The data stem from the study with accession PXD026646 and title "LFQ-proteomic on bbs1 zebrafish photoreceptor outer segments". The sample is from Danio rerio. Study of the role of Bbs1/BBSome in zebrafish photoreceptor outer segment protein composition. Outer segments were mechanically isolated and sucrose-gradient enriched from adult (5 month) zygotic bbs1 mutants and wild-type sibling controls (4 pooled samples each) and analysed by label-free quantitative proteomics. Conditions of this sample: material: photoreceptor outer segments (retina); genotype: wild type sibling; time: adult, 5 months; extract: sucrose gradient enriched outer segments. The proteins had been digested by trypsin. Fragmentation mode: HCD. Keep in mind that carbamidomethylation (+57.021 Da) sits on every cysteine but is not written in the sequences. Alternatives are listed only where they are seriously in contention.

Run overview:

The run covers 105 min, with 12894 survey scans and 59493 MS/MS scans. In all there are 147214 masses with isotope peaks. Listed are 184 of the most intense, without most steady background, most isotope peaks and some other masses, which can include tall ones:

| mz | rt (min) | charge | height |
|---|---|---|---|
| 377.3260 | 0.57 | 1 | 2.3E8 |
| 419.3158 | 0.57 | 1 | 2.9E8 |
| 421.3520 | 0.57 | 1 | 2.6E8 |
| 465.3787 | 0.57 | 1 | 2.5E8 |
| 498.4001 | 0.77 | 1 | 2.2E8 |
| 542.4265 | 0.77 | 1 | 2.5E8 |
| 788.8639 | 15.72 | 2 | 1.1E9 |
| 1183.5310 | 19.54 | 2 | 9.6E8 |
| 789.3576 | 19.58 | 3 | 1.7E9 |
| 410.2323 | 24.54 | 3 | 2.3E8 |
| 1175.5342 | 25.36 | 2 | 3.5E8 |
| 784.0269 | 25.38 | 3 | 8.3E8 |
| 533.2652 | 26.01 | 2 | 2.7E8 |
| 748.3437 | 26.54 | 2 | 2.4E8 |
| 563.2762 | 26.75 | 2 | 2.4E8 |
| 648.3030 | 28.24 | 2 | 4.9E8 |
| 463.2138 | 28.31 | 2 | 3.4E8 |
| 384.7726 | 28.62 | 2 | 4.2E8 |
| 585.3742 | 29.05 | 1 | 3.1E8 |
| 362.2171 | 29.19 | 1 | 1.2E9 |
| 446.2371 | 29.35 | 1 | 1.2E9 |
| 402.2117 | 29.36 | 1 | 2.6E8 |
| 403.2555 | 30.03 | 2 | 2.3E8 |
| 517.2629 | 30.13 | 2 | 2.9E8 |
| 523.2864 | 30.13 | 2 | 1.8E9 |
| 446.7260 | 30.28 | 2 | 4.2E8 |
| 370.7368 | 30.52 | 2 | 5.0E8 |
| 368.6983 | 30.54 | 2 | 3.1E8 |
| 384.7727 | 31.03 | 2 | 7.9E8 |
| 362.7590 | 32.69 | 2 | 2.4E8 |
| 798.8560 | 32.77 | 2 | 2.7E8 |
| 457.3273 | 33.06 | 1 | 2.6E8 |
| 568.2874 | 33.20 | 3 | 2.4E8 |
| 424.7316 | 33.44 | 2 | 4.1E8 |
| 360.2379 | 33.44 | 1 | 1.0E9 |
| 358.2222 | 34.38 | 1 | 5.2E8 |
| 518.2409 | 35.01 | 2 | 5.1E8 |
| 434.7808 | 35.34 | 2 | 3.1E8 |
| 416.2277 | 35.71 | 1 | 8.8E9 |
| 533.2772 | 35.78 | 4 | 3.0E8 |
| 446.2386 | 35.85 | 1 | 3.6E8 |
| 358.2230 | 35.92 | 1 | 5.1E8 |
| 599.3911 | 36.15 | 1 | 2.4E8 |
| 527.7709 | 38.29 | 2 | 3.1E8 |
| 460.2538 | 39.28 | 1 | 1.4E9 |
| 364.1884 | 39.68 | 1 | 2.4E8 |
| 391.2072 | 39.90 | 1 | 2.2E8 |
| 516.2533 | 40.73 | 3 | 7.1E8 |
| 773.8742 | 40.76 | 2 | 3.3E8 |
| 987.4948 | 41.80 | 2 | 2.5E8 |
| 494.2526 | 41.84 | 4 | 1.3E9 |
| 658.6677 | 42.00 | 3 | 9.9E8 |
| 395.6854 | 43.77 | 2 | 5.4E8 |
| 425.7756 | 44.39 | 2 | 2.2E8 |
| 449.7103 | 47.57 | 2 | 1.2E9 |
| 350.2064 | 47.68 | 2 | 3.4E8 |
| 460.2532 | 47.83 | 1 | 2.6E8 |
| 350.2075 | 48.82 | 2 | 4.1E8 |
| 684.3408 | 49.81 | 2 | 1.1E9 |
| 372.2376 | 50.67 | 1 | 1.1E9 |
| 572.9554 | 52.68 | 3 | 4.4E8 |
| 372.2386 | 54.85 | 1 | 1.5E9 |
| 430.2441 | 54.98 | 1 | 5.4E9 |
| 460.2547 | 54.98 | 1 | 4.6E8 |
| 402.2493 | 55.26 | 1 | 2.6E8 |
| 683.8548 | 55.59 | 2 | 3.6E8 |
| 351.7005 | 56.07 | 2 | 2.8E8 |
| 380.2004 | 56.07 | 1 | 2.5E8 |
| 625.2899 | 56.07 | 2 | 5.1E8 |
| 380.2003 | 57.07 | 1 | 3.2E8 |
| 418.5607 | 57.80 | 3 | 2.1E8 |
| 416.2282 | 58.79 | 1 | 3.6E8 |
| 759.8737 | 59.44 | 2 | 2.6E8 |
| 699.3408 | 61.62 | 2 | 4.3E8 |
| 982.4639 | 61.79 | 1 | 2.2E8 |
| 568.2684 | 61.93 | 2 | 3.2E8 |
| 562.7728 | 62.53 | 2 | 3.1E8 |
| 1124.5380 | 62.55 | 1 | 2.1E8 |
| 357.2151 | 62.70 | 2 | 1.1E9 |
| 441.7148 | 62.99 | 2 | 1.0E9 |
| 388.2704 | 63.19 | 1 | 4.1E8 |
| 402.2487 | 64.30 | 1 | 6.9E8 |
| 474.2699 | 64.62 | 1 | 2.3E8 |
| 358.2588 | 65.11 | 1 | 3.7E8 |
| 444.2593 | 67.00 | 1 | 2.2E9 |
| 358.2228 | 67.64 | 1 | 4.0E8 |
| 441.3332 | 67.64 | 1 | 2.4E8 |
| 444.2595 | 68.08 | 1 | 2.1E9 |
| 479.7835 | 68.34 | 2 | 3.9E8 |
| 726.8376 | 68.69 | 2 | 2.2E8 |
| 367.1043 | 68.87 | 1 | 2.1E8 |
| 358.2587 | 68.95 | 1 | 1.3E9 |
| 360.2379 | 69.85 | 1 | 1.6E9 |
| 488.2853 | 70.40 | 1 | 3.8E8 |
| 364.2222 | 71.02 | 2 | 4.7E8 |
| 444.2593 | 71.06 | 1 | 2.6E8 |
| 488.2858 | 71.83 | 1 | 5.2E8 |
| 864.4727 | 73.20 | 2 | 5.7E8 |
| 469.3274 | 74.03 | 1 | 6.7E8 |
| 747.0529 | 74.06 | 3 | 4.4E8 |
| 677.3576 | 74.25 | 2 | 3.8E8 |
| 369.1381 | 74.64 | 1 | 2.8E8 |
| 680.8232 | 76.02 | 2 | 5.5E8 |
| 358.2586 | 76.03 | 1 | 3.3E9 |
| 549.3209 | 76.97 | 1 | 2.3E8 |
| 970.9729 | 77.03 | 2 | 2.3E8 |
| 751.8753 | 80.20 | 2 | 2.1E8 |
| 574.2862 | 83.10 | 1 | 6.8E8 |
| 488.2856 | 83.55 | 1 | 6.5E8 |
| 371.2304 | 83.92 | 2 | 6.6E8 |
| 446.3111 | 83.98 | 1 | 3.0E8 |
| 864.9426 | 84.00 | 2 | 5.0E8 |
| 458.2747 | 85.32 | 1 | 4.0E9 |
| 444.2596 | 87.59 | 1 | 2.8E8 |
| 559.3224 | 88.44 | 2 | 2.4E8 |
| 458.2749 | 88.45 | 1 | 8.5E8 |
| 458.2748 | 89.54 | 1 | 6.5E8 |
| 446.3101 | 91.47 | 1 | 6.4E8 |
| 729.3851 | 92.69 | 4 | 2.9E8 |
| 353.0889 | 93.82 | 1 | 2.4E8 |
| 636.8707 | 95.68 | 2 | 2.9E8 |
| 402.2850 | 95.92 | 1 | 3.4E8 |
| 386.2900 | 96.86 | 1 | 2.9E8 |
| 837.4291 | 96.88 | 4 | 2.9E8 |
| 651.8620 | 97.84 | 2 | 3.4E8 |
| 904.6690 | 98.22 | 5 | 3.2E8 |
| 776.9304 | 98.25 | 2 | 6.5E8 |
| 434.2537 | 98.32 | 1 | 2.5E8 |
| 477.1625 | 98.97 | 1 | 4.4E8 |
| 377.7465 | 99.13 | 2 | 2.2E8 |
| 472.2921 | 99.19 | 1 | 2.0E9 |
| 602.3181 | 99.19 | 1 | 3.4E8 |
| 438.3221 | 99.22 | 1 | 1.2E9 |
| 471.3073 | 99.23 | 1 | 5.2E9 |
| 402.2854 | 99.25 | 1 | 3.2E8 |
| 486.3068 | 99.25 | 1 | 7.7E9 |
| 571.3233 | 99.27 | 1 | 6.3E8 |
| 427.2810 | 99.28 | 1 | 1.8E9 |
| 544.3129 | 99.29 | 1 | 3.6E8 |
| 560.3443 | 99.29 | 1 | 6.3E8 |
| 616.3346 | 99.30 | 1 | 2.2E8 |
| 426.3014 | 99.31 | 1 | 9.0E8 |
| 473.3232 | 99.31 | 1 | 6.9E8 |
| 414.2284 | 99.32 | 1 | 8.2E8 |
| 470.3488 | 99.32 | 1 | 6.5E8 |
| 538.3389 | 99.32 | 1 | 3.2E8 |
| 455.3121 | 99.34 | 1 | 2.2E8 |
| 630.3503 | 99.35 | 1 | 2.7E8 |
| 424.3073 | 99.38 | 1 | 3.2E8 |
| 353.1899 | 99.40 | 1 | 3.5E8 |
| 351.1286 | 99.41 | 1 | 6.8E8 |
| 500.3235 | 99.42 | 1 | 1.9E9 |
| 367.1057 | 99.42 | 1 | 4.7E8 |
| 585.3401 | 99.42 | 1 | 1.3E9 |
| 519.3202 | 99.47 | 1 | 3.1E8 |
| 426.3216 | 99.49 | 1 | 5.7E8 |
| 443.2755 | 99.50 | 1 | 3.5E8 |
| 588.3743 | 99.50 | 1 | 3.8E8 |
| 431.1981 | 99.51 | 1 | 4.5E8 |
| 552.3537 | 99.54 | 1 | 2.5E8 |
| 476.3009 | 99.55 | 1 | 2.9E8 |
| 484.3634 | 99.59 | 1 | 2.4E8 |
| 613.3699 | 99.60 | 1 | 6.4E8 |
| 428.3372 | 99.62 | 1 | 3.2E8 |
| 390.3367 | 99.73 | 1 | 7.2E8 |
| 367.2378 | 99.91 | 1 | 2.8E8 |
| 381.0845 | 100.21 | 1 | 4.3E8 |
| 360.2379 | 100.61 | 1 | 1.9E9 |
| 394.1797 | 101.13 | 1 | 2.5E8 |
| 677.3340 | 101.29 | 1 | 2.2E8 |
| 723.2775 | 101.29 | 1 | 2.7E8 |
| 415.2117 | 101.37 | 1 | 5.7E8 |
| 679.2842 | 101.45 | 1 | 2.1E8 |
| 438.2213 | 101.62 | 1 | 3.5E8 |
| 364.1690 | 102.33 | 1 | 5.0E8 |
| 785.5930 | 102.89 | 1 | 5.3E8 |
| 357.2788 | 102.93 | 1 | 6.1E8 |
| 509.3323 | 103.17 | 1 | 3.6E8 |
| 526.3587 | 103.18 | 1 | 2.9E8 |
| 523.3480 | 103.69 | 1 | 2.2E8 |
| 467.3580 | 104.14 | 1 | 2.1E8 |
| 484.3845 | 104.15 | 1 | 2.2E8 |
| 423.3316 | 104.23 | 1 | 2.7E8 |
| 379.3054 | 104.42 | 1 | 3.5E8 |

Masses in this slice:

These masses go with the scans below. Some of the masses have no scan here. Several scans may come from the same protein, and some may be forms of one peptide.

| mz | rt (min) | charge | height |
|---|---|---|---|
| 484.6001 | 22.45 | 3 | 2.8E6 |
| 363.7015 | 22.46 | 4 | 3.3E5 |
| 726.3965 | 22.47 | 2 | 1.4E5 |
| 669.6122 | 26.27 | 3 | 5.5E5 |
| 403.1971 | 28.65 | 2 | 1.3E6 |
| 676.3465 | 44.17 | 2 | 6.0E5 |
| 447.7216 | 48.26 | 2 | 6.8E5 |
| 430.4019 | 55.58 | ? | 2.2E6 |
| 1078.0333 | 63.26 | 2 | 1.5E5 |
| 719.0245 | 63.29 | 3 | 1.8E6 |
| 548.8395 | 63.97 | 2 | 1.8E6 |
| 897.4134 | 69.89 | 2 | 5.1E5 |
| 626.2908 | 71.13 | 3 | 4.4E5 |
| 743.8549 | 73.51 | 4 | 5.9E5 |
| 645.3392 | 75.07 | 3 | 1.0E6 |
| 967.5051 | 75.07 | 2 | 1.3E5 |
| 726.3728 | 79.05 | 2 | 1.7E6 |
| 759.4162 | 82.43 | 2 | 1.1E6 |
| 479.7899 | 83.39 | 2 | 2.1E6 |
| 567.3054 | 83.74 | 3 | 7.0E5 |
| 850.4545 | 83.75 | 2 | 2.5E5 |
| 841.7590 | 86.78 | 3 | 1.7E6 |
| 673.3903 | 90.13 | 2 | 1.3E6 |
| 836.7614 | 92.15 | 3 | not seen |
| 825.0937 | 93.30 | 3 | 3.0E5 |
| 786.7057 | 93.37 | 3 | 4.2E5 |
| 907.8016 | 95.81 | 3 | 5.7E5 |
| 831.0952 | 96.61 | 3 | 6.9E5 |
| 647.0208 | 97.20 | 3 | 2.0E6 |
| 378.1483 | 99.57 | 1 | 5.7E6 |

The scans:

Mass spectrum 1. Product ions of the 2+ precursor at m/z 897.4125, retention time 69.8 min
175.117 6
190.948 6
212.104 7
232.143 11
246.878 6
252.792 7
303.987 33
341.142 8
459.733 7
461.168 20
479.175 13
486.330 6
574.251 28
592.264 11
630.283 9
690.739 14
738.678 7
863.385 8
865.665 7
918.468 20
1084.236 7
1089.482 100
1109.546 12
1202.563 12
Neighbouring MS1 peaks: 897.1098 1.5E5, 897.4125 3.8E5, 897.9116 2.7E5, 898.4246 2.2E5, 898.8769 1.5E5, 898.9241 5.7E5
Peak identities: [(175.117, "y1"), (863.385, "y8"), (1089.482, "y10"), (1202.563, "y11"), (479.175, "b4"), (592.264, "b5"), (461.168, "b4-H2O"), (574.251, "b5-H2O")]
Putative IDs:
  DDFTLIPEGTNGTEER - 90%
Source protein: Dihydropyrimidinase-related protein 2b isoform X1 (dpysl2b, A0AC58GKC7)

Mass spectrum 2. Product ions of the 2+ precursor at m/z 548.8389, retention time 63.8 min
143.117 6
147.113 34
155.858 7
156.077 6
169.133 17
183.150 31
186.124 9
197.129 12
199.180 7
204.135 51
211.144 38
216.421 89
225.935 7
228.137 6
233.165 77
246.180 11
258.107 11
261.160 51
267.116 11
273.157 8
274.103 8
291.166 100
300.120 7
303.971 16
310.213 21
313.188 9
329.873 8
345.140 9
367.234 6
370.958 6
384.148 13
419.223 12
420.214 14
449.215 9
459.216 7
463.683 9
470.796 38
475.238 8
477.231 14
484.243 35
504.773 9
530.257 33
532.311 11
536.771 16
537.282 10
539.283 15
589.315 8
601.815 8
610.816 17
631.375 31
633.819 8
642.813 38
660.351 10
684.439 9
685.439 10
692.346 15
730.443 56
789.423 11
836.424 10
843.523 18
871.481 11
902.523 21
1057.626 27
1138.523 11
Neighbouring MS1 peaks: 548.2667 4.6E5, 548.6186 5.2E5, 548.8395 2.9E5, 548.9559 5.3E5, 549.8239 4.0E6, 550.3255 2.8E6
Peak identities: [(147.113, "y1"), (204.135, "y2"), (419.223, "y4"), (532.311, "y5"), (631.375, "y6"), (730.443, "y7"), (843.523, "y8"), (470.796, "y9^2"), (367.234, "b4"), (186.124, "y2-H2O"), (310.213, "int(VPL)")]
Putative IDs:
  GVPLVVISQGK - 98%
Source protein: Dihydropyrimidinase-related protein 2b isoform X1 (dpysl2b, A0AC58GKC7)

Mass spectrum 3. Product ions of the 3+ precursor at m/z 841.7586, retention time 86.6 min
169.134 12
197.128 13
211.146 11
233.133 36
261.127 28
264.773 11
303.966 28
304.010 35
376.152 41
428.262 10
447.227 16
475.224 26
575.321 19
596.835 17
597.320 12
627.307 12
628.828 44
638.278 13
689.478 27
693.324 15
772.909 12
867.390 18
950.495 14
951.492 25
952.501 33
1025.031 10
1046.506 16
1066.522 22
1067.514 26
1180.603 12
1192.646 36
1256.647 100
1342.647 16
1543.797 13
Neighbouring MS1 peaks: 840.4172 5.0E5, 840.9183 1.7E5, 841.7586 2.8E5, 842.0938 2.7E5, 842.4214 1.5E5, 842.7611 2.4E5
Peak identities: [(575.321, "y5"), (1046.506, "y9"), (1256.647, "y11"), (628.828, "y11^2"), (1543.797, "y14"), (1025.031, "y18^2"), (261.127, "b2"), (376.152, "b3"), (475.224, "b4"), (638.278, "b5"), (867.390, "b7"), (1067.514, "b9"), (1192.646, "y11-CH4SO"), (197.128, "b2-CH4SO"), (233.133, "a2"), (447.227, "a4"), (211.146, "int(IP)")]
Putative IDs:
  M(ox)LDVYTQISSIPIGYNHPALM(ox)K - 90%
Source protein: 4-aminobutyrate aminotransferase, mitochondrial isoform X1 (abat, A0AC58IH31)

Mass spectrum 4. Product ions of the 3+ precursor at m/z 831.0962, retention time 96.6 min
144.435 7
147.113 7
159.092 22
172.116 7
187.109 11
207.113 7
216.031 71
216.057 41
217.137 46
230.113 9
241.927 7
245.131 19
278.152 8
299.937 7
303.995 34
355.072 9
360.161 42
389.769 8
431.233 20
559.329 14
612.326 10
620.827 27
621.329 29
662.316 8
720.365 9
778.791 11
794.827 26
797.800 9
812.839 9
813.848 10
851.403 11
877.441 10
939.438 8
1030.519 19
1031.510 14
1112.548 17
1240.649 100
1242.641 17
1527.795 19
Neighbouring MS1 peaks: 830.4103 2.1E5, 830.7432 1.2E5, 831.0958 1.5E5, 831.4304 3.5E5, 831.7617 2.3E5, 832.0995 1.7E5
Peak identities: [(147.113, "y1"), (278.152, "y2"), (559.329, "y5"), (1030.519, "y9"), (1240.649, "y11"), (620.827, "y11^2"), (1527.795, "y14"), (245.131, "b2"), (360.161, "b3"), (851.403, "b7"), (612.326, "y11-NH3^2"), (217.137, "a2"), (230.113, "int(TQ)"), (621.329, "y11^2 iso1")]
Putative IDs:
  MLDVYTQISSIPIGYNHPALMK - 90%
Source protein: 4-aminobutyrate aminotransferase, mitochondrial isoform X1 (abat, A0AC58IH31)

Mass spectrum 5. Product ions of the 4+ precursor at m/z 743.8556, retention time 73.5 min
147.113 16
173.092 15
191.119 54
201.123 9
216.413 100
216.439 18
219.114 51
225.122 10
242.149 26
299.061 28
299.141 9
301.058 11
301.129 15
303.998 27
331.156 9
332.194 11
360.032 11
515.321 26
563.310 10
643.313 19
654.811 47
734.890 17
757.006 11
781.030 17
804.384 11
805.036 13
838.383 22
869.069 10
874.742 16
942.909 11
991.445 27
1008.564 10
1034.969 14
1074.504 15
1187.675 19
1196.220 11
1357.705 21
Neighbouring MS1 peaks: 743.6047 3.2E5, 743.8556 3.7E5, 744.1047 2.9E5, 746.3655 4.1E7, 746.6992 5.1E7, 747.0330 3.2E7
Peak identities: [(147.113, "y1"), (563.310, "y5"), (1074.504, "y9"), (654.811, "y11^2"), (942.909, "y15^2"), (991.445, "y16^2"), (1034.969, "y17^2"), (757.006, "y19^3"), (804.384, "y21^3"), (219.114, "b2"), (332.194, "b3"), (331.156, "y3-H2O"), (191.119, "a2")]
Putative IDs:
  AFLQTAASLSPHM(ox)YEPHYNYATLSDK at M+1 - 90%
Source protein: Tetratricopeptide repeat protein 8 (ttc8, Q1RLX7)

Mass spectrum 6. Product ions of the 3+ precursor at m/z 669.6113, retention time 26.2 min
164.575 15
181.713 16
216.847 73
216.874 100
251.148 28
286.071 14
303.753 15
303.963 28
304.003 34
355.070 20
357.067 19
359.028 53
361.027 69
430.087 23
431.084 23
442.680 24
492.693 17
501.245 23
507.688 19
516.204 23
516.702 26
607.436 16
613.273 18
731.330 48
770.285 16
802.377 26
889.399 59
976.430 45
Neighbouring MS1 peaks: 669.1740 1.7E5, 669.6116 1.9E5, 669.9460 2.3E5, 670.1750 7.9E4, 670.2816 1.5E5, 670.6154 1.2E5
Peak identities: [(501.245, "y3"), (731.330, "y5"), (802.377, "y6"), (889.399, "y7"), (976.430, "y8"), (251.148, "b2"), (442.680, "b7^2"), (516.204, "b8^2"), (507.688, "b8-NH3^2"), (516.702, "b8^2 iso1")]
Putative IDs:
  IHEEM(ox)NNM(ox)SSATEYYR - 90%
Source protein: Tetratricopeptide repeat protein 8 (ttc8, Q1RLX7)

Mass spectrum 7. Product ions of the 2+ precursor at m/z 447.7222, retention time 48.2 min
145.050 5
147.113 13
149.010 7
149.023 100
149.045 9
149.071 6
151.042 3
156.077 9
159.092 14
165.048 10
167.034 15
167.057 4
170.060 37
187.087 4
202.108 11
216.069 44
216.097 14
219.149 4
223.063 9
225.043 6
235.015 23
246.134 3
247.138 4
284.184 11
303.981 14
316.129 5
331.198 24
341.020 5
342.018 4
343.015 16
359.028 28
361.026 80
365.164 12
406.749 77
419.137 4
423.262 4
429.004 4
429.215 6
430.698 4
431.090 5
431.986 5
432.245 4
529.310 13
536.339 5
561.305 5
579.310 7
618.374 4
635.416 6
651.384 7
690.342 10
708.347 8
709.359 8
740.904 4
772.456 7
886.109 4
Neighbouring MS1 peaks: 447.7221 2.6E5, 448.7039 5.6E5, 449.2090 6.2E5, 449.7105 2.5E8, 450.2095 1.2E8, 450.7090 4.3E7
Peak identities: [(147.113, "y1"), (331.198, "y3"), (432.245, "y4"), (579.310, "y5"), (316.129, "b2"), (561.305, "y5-H2O"), (690.342, "y6-H2O"), (159.092, "W immonium")]
Putative IDs:
  WEFTPSK - 90%
Source protein: H(+)-transporting two-sector ATPase (atp6v1ab, E7FCD8)

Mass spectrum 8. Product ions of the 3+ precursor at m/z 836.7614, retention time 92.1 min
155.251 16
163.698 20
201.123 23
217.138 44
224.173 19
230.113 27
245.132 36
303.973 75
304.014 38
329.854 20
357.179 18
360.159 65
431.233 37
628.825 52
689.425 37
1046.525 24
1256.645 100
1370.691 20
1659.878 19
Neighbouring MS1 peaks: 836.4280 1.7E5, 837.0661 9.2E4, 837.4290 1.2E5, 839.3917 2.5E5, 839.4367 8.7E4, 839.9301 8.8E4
Peak identities: [(1256.645, "y11"), (628.825, "y11^2"), (245.132, "b2"), (360.159, "b3"), (217.138, "a2"), (201.123, "int(IS)"), (230.113, "int(TQ)")]
Putative IDs:
  MLDVYTQISSIPIGYNHPALM(ox)K at M+1 - 60%
Source protein: 4-aminobutyrate aminotransferase, mitochondrial isoform X1 (abat, A0AC58IH31), if the peptide is right

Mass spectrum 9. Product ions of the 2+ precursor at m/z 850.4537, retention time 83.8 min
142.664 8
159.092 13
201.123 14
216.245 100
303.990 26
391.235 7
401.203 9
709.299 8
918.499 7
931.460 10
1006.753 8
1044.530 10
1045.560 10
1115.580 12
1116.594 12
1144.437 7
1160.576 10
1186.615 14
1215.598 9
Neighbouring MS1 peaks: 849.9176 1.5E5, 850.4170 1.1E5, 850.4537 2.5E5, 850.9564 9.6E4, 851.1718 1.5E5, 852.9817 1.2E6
Peak identities: [(931.460, "y8"), (1115.580, "y10"), (1186.615, "y11"), (401.203, "b4")]
Putative IDs:
  TALDLAALATEHAQFK - 90%
Source protein: Tetratricopeptide repeat protein 8 (ttc8, Q1RLX7)

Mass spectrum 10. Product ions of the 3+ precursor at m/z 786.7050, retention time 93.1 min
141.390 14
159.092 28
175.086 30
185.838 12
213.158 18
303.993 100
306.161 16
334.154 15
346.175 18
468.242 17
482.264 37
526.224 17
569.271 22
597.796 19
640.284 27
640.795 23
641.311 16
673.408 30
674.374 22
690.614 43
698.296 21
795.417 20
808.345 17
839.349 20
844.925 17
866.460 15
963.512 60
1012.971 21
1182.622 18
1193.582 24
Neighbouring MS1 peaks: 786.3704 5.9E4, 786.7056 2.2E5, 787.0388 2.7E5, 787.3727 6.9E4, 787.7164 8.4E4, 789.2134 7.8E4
Peak identities: [(468.242, "y4"), (795.417, "y7"), (866.460, "y8"), (963.512, "y9"), (482.264, "y9^2"), (1193.582, "y11"), (334.154, "b2"), (808.345, "b6"), (526.224, "b8^2"), (640.284, "b10^2"), (839.349, "b14^2"), (306.161, "a2"), (213.158, "int(LV)"), (159.092, "W immonium")]
Putative IDs:
  FWAHEHWGLDDPADLVSFSK at M+1 - 99%
Source protein: 4-aminobutyrate aminotransferase, mitochondrial isoform X1 (abat, A0AC58IH31)

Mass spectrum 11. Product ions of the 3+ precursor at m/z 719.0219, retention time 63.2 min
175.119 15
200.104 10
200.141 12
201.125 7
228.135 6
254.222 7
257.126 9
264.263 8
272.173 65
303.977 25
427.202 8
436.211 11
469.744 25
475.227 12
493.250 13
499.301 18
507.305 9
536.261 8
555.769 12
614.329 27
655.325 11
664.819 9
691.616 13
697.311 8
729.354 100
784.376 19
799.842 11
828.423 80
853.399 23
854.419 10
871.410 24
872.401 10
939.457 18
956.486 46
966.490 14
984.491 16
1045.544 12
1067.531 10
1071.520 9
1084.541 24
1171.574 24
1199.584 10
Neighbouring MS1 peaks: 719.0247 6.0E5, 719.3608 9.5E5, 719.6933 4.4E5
Peak identities: [(175.119, "y1"), (272.173, "y2"), (499.301, "y4"), (614.329, "y5"), (729.354, "y6"), (828.423, "y7"), (956.486, "y8"), (1084.541, "y10"), (1171.574, "y11"), (228.135, "b2"), (493.250, "b4"), (784.376, "b7"), (871.410, "b8"), (436.211, "b8^2"), (984.491, "b9"), (1071.520, "b10"), (536.261, "b10^2"), (1199.584, "b12"), (939.457, "y8-NH3"), (469.744, "y8-H2O^2"), (853.399, "b8-H2O"), (427.202, "b8-H2O^2"), (966.490, "b9-H2O"), (555.769, "b11-H2O^2"), (655.325, "b13-H2O^2"), (200.141, "a2"), (200.104, "int(AQ)"), (201.125, "int(SL)"), (257.126, "int(GAQ)")]
Putative IDs:
  NLHQSGFSLSGAQVDDNIPR - 99%
Source protein: Dihydropyrimidinase-related protein 2b isoform X1 (dpysl2b, A0AC58GKC7)

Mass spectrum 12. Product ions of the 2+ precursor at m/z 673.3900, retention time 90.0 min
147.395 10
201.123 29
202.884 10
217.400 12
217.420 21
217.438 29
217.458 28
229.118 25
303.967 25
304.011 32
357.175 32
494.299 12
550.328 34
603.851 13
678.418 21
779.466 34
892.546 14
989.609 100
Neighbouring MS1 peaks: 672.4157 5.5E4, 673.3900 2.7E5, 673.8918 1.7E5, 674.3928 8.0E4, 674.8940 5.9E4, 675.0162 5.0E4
Peak identities: [(494.299, "y4"), (678.418, "y6"), (779.466, "y7"), (892.546, "y8"), (989.609, "y9"), (229.118, "b2"), (357.175, "b3"), (550.328, "y10-H2O^2"), (201.123, "a2")]
Putative IDs:
  LDQPITALTVFK - 99%
Source protein: Tetratricopeptide repeat protein 8 (ttc8, Q1RLX7)

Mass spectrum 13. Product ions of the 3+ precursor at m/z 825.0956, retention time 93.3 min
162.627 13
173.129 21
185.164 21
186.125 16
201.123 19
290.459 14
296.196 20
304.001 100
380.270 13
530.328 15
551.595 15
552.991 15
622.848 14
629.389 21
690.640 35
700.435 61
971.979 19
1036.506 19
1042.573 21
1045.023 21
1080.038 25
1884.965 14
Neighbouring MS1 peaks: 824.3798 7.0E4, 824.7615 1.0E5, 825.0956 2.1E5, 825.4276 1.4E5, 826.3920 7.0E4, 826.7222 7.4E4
Peak identities: [(530.328, "y4"), (629.389, "y5"), (700.435, "y6"), (1080.038, "y19^2"), (201.123, "b2"), (971.979, "b18^2"), (296.196, "b3-H2O"), (173.129, "a2")]
Putative IDs:
  LSLAFNNNHGEAYNNLAVLELR at M+1 - 60%
Source protein: Tetratricopeptide repeat protein 8 (ttc8, Q1RLX7), if the peptide is right

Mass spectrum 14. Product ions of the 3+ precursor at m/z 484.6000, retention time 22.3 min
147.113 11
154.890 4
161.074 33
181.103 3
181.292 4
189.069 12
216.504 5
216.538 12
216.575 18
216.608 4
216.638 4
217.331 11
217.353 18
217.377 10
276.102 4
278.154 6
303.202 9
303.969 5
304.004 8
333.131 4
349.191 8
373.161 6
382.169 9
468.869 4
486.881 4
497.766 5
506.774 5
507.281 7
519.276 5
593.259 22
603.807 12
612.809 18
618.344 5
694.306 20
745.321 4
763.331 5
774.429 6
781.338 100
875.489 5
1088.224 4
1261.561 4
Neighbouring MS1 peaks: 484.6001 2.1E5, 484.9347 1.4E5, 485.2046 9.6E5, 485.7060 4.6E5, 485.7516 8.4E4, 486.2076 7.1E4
Peak identities: [(147.113, "y1"), (303.202, "y3"), (519.276, "y5"), (618.344, "y6"), (774.429, "y8"), (875.489, "y9"), (506.774, "y10^2"), (612.809, "y12^2"), (603.807, "b12^2"), (497.766, "y10-H2O^2")]
Putative IDs:
  VKPDHTGVVTDGVK - 99%
Source protein: Electron transfer flavoprotein subunit beta (etfb, Q7ZV76)
Probable second peptide in the scan: GMSTEDAMK, charge 2, m/z 485.20; its peaks: b2 189.069, b3 276.102, y2 278.154, y3 349.191, y5 593.259, y6 694.306, y7 781.338

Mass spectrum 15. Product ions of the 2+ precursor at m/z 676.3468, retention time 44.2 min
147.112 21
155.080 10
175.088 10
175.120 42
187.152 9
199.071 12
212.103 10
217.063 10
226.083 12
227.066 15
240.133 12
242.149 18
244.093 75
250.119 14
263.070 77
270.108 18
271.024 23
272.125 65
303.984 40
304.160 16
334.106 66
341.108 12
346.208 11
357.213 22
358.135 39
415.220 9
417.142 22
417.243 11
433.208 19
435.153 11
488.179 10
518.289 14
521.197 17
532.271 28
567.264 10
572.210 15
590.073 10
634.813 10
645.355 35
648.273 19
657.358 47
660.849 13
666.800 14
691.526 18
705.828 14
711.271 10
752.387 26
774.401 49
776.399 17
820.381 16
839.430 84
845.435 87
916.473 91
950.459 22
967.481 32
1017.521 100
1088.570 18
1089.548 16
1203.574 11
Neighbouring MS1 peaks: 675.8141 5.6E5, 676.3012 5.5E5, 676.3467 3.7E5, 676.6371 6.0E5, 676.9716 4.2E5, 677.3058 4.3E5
Peak identities: [(147.112, "y1"), (346.208, "y3"), (417.243, "y4"), (518.289, "y5"), (752.387, "y7"), (839.430, "y8"), (967.481, "y9"), (272.125, "b3"), (950.459, "y9-NH3"), (532.271, "y10-NH3^2")]
Putative IDs:
  VGDLQSSFTAAQK - 99%
Source protein: Tetratricopeptide repeat protein 8 (ttc8, Q1RLX7)
Probable second peptide in the scan: M(ox)DATAAELVEER, charge 2, m/z 675.81; its peaks: y1 175.120, b2 263.070, y2 304.160, b3 334.106, b4 435.153, y5 645.355, y6 774.401, y7 845.435, y8 916.473, y9 1017.521, y11 1203.574

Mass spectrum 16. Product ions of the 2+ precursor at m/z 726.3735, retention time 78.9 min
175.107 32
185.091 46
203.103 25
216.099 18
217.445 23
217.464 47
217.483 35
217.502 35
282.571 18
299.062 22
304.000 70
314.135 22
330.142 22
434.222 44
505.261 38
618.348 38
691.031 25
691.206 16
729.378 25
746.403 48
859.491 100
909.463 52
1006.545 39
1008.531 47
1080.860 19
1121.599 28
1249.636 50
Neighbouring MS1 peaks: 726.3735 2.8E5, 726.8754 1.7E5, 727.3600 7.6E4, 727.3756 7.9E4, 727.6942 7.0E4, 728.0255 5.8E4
Peak identities: [(434.222, "y4"), (505.261, "y5"), (618.348, "y6"), (746.403, "y7"), (859.491, "y8"), (1006.545, "y9"), (1249.636, "y11"), (203.103, "b2"), (729.378, "y7-NH3"), (185.091, "b2-H2O"), (314.135, "b3-H2O"), (175.107, "a2")]
Putative IDs:
  TTENFLQLATGEK - 99%
Source protein: Peptidyl-prolyl cis-trans isomerase (ppib, Q6PBW4)

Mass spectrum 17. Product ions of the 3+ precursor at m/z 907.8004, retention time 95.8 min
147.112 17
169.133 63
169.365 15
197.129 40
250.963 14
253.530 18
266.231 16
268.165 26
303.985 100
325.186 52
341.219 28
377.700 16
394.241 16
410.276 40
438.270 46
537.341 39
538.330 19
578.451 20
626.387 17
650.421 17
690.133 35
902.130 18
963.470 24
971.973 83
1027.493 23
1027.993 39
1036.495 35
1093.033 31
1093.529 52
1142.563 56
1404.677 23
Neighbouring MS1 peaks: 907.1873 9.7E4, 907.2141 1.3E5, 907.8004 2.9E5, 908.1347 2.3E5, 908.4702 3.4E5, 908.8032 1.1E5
Peak identities: [(147.112, "y1"), (1404.677, "y13"), (971.973, "y18^2"), (1036.495, "y19^2"), (1093.033, "y20^2"), (1142.563, "y21^2"), (197.129, "b2"), (268.165, "b3"), (325.186, "b4"), (438.270, "b5"), (537.341, "b6"), (650.421, "b7"), (963.470, "y18-NH3^2"), (1027.493, "y19-H2O^2"), (1027.993, "y19-NH3^2"), (169.133, "a2"), (410.276, "a5"), (902.130, "precursor-NH3^3"), (341.219, "int(VAGI)"), (1093.529, "y20^2 iso1")]
Putative IDs:
  PVAGIVIEPIQAEGGDNHASPDFFIK - 90%
Source protein: 4-aminobutyrate aminotransferase, mitochondrial isoform X1 (abat, A0AC58IH31)

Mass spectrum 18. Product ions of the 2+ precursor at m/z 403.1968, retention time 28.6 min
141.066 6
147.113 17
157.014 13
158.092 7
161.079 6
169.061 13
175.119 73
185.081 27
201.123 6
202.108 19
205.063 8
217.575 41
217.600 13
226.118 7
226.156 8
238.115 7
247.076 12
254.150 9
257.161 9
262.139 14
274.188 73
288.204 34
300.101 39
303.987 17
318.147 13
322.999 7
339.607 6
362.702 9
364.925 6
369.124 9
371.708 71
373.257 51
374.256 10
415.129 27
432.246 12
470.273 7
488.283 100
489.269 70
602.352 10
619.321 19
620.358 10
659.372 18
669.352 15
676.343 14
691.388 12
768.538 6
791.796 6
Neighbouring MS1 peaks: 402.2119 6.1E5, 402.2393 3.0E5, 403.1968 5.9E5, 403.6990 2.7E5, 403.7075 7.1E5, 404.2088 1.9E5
Peak identities: [(175.119, "y1"), (274.188, "y2"), (373.257, "y3"), (488.283, "y4"), (619.321, "y5"), (676.343, "y6"), (158.092, "y1-NH3"), (257.161, "y2-NH3"), (470.273, "y4-H2O"), (169.061, "b2-H2O"), (300.101, "b3-H2O"), (415.129, "b4-H2O"), (247.076, "int(MD)")]
Putative IDs:
  EGMDVVR - 99%
Source protein: Peptidyl-prolyl cis-trans isomerase (ppib, Q6PBW4)
Probable second peptide in the scan: M(ox)GIGGLDK, charge 2, m/z 403.71; its peaks: y1 147.113, b2 205.063, y2 262.139, b3 318.147, y4 432.246, y5 489.269, y6 602.352, y7 659.372

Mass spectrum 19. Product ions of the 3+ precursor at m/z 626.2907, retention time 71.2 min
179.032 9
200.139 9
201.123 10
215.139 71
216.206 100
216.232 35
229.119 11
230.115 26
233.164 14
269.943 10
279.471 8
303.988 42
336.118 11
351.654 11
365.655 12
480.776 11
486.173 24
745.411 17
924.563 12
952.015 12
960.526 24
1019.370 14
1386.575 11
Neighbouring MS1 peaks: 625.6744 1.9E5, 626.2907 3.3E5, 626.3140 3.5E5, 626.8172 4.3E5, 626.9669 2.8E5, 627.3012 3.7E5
Peak identities: [(745.411, "y7"), (486.173, "b4"), (365.655, "b6^2"), (1019.370, "b8")]
Putative IDs:
  HSM(ox)NPFCEIAVEEAVK - 90%
Source protein: Electron transfer flavoprotein subunit beta (etfb, Q7ZV76)

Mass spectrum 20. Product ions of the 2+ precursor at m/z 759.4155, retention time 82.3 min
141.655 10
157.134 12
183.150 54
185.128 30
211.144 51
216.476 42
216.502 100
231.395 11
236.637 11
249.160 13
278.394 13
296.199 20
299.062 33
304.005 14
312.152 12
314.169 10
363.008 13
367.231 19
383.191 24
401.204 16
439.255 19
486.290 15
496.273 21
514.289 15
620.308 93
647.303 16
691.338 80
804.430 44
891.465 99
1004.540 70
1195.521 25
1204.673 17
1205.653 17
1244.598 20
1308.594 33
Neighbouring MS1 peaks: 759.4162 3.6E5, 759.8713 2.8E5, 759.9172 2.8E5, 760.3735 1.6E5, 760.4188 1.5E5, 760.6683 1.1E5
Peak identities: [(620.308, "y6"), (691.338, "y7"), (804.430, "y8"), (891.465, "y9"), (1004.540, "y10"), (1204.673, "y12"), (185.128, "b2"), (314.169, "b3"), (401.204, "b4"), (514.289, "b5"), (383.191, "b4-H2O"), (496.273, "b5-H2O"), (157.134, "a2"), (486.290, "a5")]
Putative IDs:
  LAESLLSIAPSGMTK - 99%
Source protein: 4-aminobutyrate aminotransferase, mitochondrial isoform X1 (abat, A0AC58IH31)

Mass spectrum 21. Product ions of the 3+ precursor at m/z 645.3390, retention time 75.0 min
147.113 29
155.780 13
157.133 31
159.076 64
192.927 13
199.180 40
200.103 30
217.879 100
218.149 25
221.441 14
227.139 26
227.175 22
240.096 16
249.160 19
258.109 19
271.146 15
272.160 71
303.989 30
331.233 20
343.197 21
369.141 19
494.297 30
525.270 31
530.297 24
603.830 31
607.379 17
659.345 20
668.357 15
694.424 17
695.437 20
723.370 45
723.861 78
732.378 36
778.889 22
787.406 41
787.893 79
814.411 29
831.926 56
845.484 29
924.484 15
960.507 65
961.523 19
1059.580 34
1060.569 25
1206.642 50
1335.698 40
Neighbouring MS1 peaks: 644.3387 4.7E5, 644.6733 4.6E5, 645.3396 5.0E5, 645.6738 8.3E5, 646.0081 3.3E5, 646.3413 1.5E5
Peak identities: [(147.113, "y1"), (218.149, "y2"), (331.233, "y3"), (494.297, "y4"), (607.379, "y5"), (845.484, "y7"), (960.507, "y8"), (1059.580, "y9"), (530.297, "y9^2"), (1206.642, "y10"), (603.830, "y10^2"), (1335.698, "y11"), (668.357, "y11^2"), (732.378, "y12^2"), (831.926, "y14^2"), (159.076, "b2"), (272.160, "b3"), (343.197, "b4"), (659.345, "y11-H2O^2"), (723.370, "y12-H2O^2"), (723.861, "y12-NH3^2"), (787.406, "y13-H2O^2"), (787.893, "y13-NH3^2"), (200.103, "int(AQ)"), (240.096, "int(QE-H2O)"), (258.109, "int(QE)")]
Putative IDs:
  SALAQQEFVDTHLYLAK - 99%
Source protein: Tetratricopeptide repeat protein 8 (ttc8, Q1RLX7)

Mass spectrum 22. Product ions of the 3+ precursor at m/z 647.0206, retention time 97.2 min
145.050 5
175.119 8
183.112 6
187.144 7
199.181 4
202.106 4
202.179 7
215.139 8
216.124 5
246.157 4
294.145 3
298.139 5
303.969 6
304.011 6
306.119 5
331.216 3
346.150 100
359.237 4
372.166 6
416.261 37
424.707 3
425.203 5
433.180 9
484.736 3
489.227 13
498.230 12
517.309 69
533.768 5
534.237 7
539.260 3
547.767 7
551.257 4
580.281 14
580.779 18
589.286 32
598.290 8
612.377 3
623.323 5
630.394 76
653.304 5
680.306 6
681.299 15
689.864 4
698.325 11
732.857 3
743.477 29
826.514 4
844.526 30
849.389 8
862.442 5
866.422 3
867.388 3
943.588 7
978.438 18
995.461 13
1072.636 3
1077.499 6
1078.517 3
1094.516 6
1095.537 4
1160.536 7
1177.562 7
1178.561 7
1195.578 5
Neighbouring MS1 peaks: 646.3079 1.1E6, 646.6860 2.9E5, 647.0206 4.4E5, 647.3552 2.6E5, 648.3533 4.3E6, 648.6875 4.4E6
Peak identities: [(175.119, "y1"), (246.157, "y2"), (359.237, "y3"), (416.261, "y4"), (517.309, "y5"), (630.394, "y6"), (743.477, "y7"), (844.526, "y8"), (943.588, "y9"), (1072.636, "y10"), (551.257, "b5"), (698.325, "b6"), (866.422, "b8"), (995.461, "b9"), (498.230, "b9^2"), (1094.516, "b10"), (547.767, "b10^2"), (1195.578, "b11"), (598.290, "b11^2"), (612.377, "y6-H2O"), (826.514, "y8-H2O"), (534.237, "b5-NH3"), (681.299, "b6-NH3"), (849.389, "b8-NH3"), (424.707, "b8-H2O^2"), (425.203, "b8-NH3^2"), (978.438, "b9-NH3"), (489.227, "b9-H2O^2"), (1077.499, "b10-NH3"), (539.260, "b10-NH3^2"), (1177.562, "b11-H2O"), (589.286, "b11-H2O^2"), (187.144, "int(TL-CO)"), (215.139, "int(TL)"), (298.139, "int(PAE)"), (1178.561, "b11-H2O iso1")]
Putative IDs:
  QGLDHFPAEVTLLTGIAR at M+1 - 99%
Source protein: Tetratricopeptide repeat protein 8 (ttc8, Q1RLX7)

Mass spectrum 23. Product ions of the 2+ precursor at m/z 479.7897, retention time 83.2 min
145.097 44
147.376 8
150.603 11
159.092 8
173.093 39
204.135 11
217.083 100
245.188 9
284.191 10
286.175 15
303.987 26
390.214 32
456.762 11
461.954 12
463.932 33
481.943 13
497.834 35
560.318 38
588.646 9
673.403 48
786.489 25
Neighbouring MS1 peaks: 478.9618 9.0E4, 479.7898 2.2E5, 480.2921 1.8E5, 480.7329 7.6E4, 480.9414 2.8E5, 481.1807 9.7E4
Peak identities: [(204.135, "y2"), (390.214, "y3"), (560.318, "y5"), (673.403, "y6"), (786.489, "y7"), (173.093, "b2"), (286.175, "b3"), (145.097, "a2"), (159.092, "W immonium")]
Putative IDs:
  TAILGLWGK - 99%
Source protein: Hemoglobin subunit beta-1 (ba1, Q90486) (or a close relative)

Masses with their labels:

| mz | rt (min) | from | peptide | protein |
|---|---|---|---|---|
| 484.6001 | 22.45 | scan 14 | VKPDHTGVVTDGVK | etfb |
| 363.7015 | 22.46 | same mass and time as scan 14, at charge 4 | VKPDHTGVVTDGVK | etfb |
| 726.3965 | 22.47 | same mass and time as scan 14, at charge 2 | VKPDHTGVVTDGVK | etfb |
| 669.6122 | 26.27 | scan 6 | IHEEM(ox)NNM(ox)SSATEYYR | ttc8 |
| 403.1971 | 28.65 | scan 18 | EGMDVVR | ppib |
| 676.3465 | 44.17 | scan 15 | VGDLQSSFTAAQK | ttc8 |
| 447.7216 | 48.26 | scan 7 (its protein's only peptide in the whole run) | WEFTPSK | atp6v1ab (rests on one peptide) |
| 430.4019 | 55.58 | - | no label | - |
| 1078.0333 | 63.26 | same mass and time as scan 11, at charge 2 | NLHQSGFSLSGAQVDDNIPR | dpysl2b |
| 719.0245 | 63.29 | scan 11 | NLHQSGFSLSGAQVDDNIPR | dpysl2b |
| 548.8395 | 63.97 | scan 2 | GVPLVVISQGK | dpysl2b |
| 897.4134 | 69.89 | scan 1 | DDFTLIPEGTNGTEER | dpysl2b |
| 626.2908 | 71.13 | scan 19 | HSM(ox)NPFCEIAVEEAVK | etfb |
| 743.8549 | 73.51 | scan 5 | AFLQTAASLSPHM(ox)YEPHYNYATLSDK at M+1 | ttc8 |
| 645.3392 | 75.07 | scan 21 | SALAQQEFVDTHLYLAK | ttc8 |
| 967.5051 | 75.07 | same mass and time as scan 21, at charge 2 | SALAQQEFVDTHLYLAK | ttc8 |
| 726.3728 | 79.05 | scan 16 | TTENFLQLATGEK | ppib |
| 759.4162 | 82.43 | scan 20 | LAESLLSIAPSGMTK | abat |
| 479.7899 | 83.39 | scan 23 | TAILGLWGK | ba1 (or a close relative) |
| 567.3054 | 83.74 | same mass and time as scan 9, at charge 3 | TALDLAALATEHAQFK | ttc8 |
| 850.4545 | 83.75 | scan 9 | TALDLAALATEHAQFK | ttc8 |
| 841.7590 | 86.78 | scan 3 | M(ox)LDVYTQISSIPIGYNHPALM(ox)K | abat |
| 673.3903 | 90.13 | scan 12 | LDQPITALTVFK | ttc8 |
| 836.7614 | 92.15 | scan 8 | MLDVYTQISSIPIGYNHPALM(ox)K at M+1 (uncertain) | abat, if the peptide is right |
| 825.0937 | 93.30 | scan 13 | LSLAFNNNHGEAYNNLAVLELR at M+1 (uncertain) | ttc8, if the peptide is right |
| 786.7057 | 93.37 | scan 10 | FWAHEHWGLDDPADLVSFSK at M+1 | abat |
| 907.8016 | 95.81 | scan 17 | PVAGIVIEPIQAEGGDNHASPDFFIK | abat |
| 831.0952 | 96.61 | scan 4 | MLDVYTQISSIPIGYNHPALMK | abat |
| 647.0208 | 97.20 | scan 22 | QGLDHFPAEVTLLTGIAR at M+1 | ttc8 |
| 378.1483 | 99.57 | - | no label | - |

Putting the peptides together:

- Scans 1, 2 and 11: 3 peptides of Dihydropyrimidinase-related protein 2b isoform X1 (dpysl2b, A0AC58GKC7). These scans cover residues 417-432, 512-522 and 604-623 of its 643 residues.
- Scans 3, 4, 10, 17 and 20: 4 peptides of 4-aminobutyrate aminotransferase, mitochondrial isoform X1 (abat, A0AC58IH31). These scans cover residues 93-114, 143-157, 286-311 and 338-357 of its 500 residues. Scan 8 may belong here too.
- Scans 5, 6, 9, 12, 15, 21 and 22: 7 peptides of Tetratricopeptide repeat protein 8 (ttc8, Q1RLX7). These scans cover residues 200-215, 242-258, 263-308 and 444-482 of its 507 residues. Scan 13 may belong here too.
- Scans 14 and 19: 2 peptides of Electron transfer flavoprotein subunit beta (etfb, Q7ZV76). These scans cover residues 21-50 of its 254 residues.
- Scans 16 and 18: 2 peptides of Peptidyl-prolyl cis-trans isomerase (ppib, Q6PBW4). These scans cover residues 72-84 and 174-180 of its 216 residues.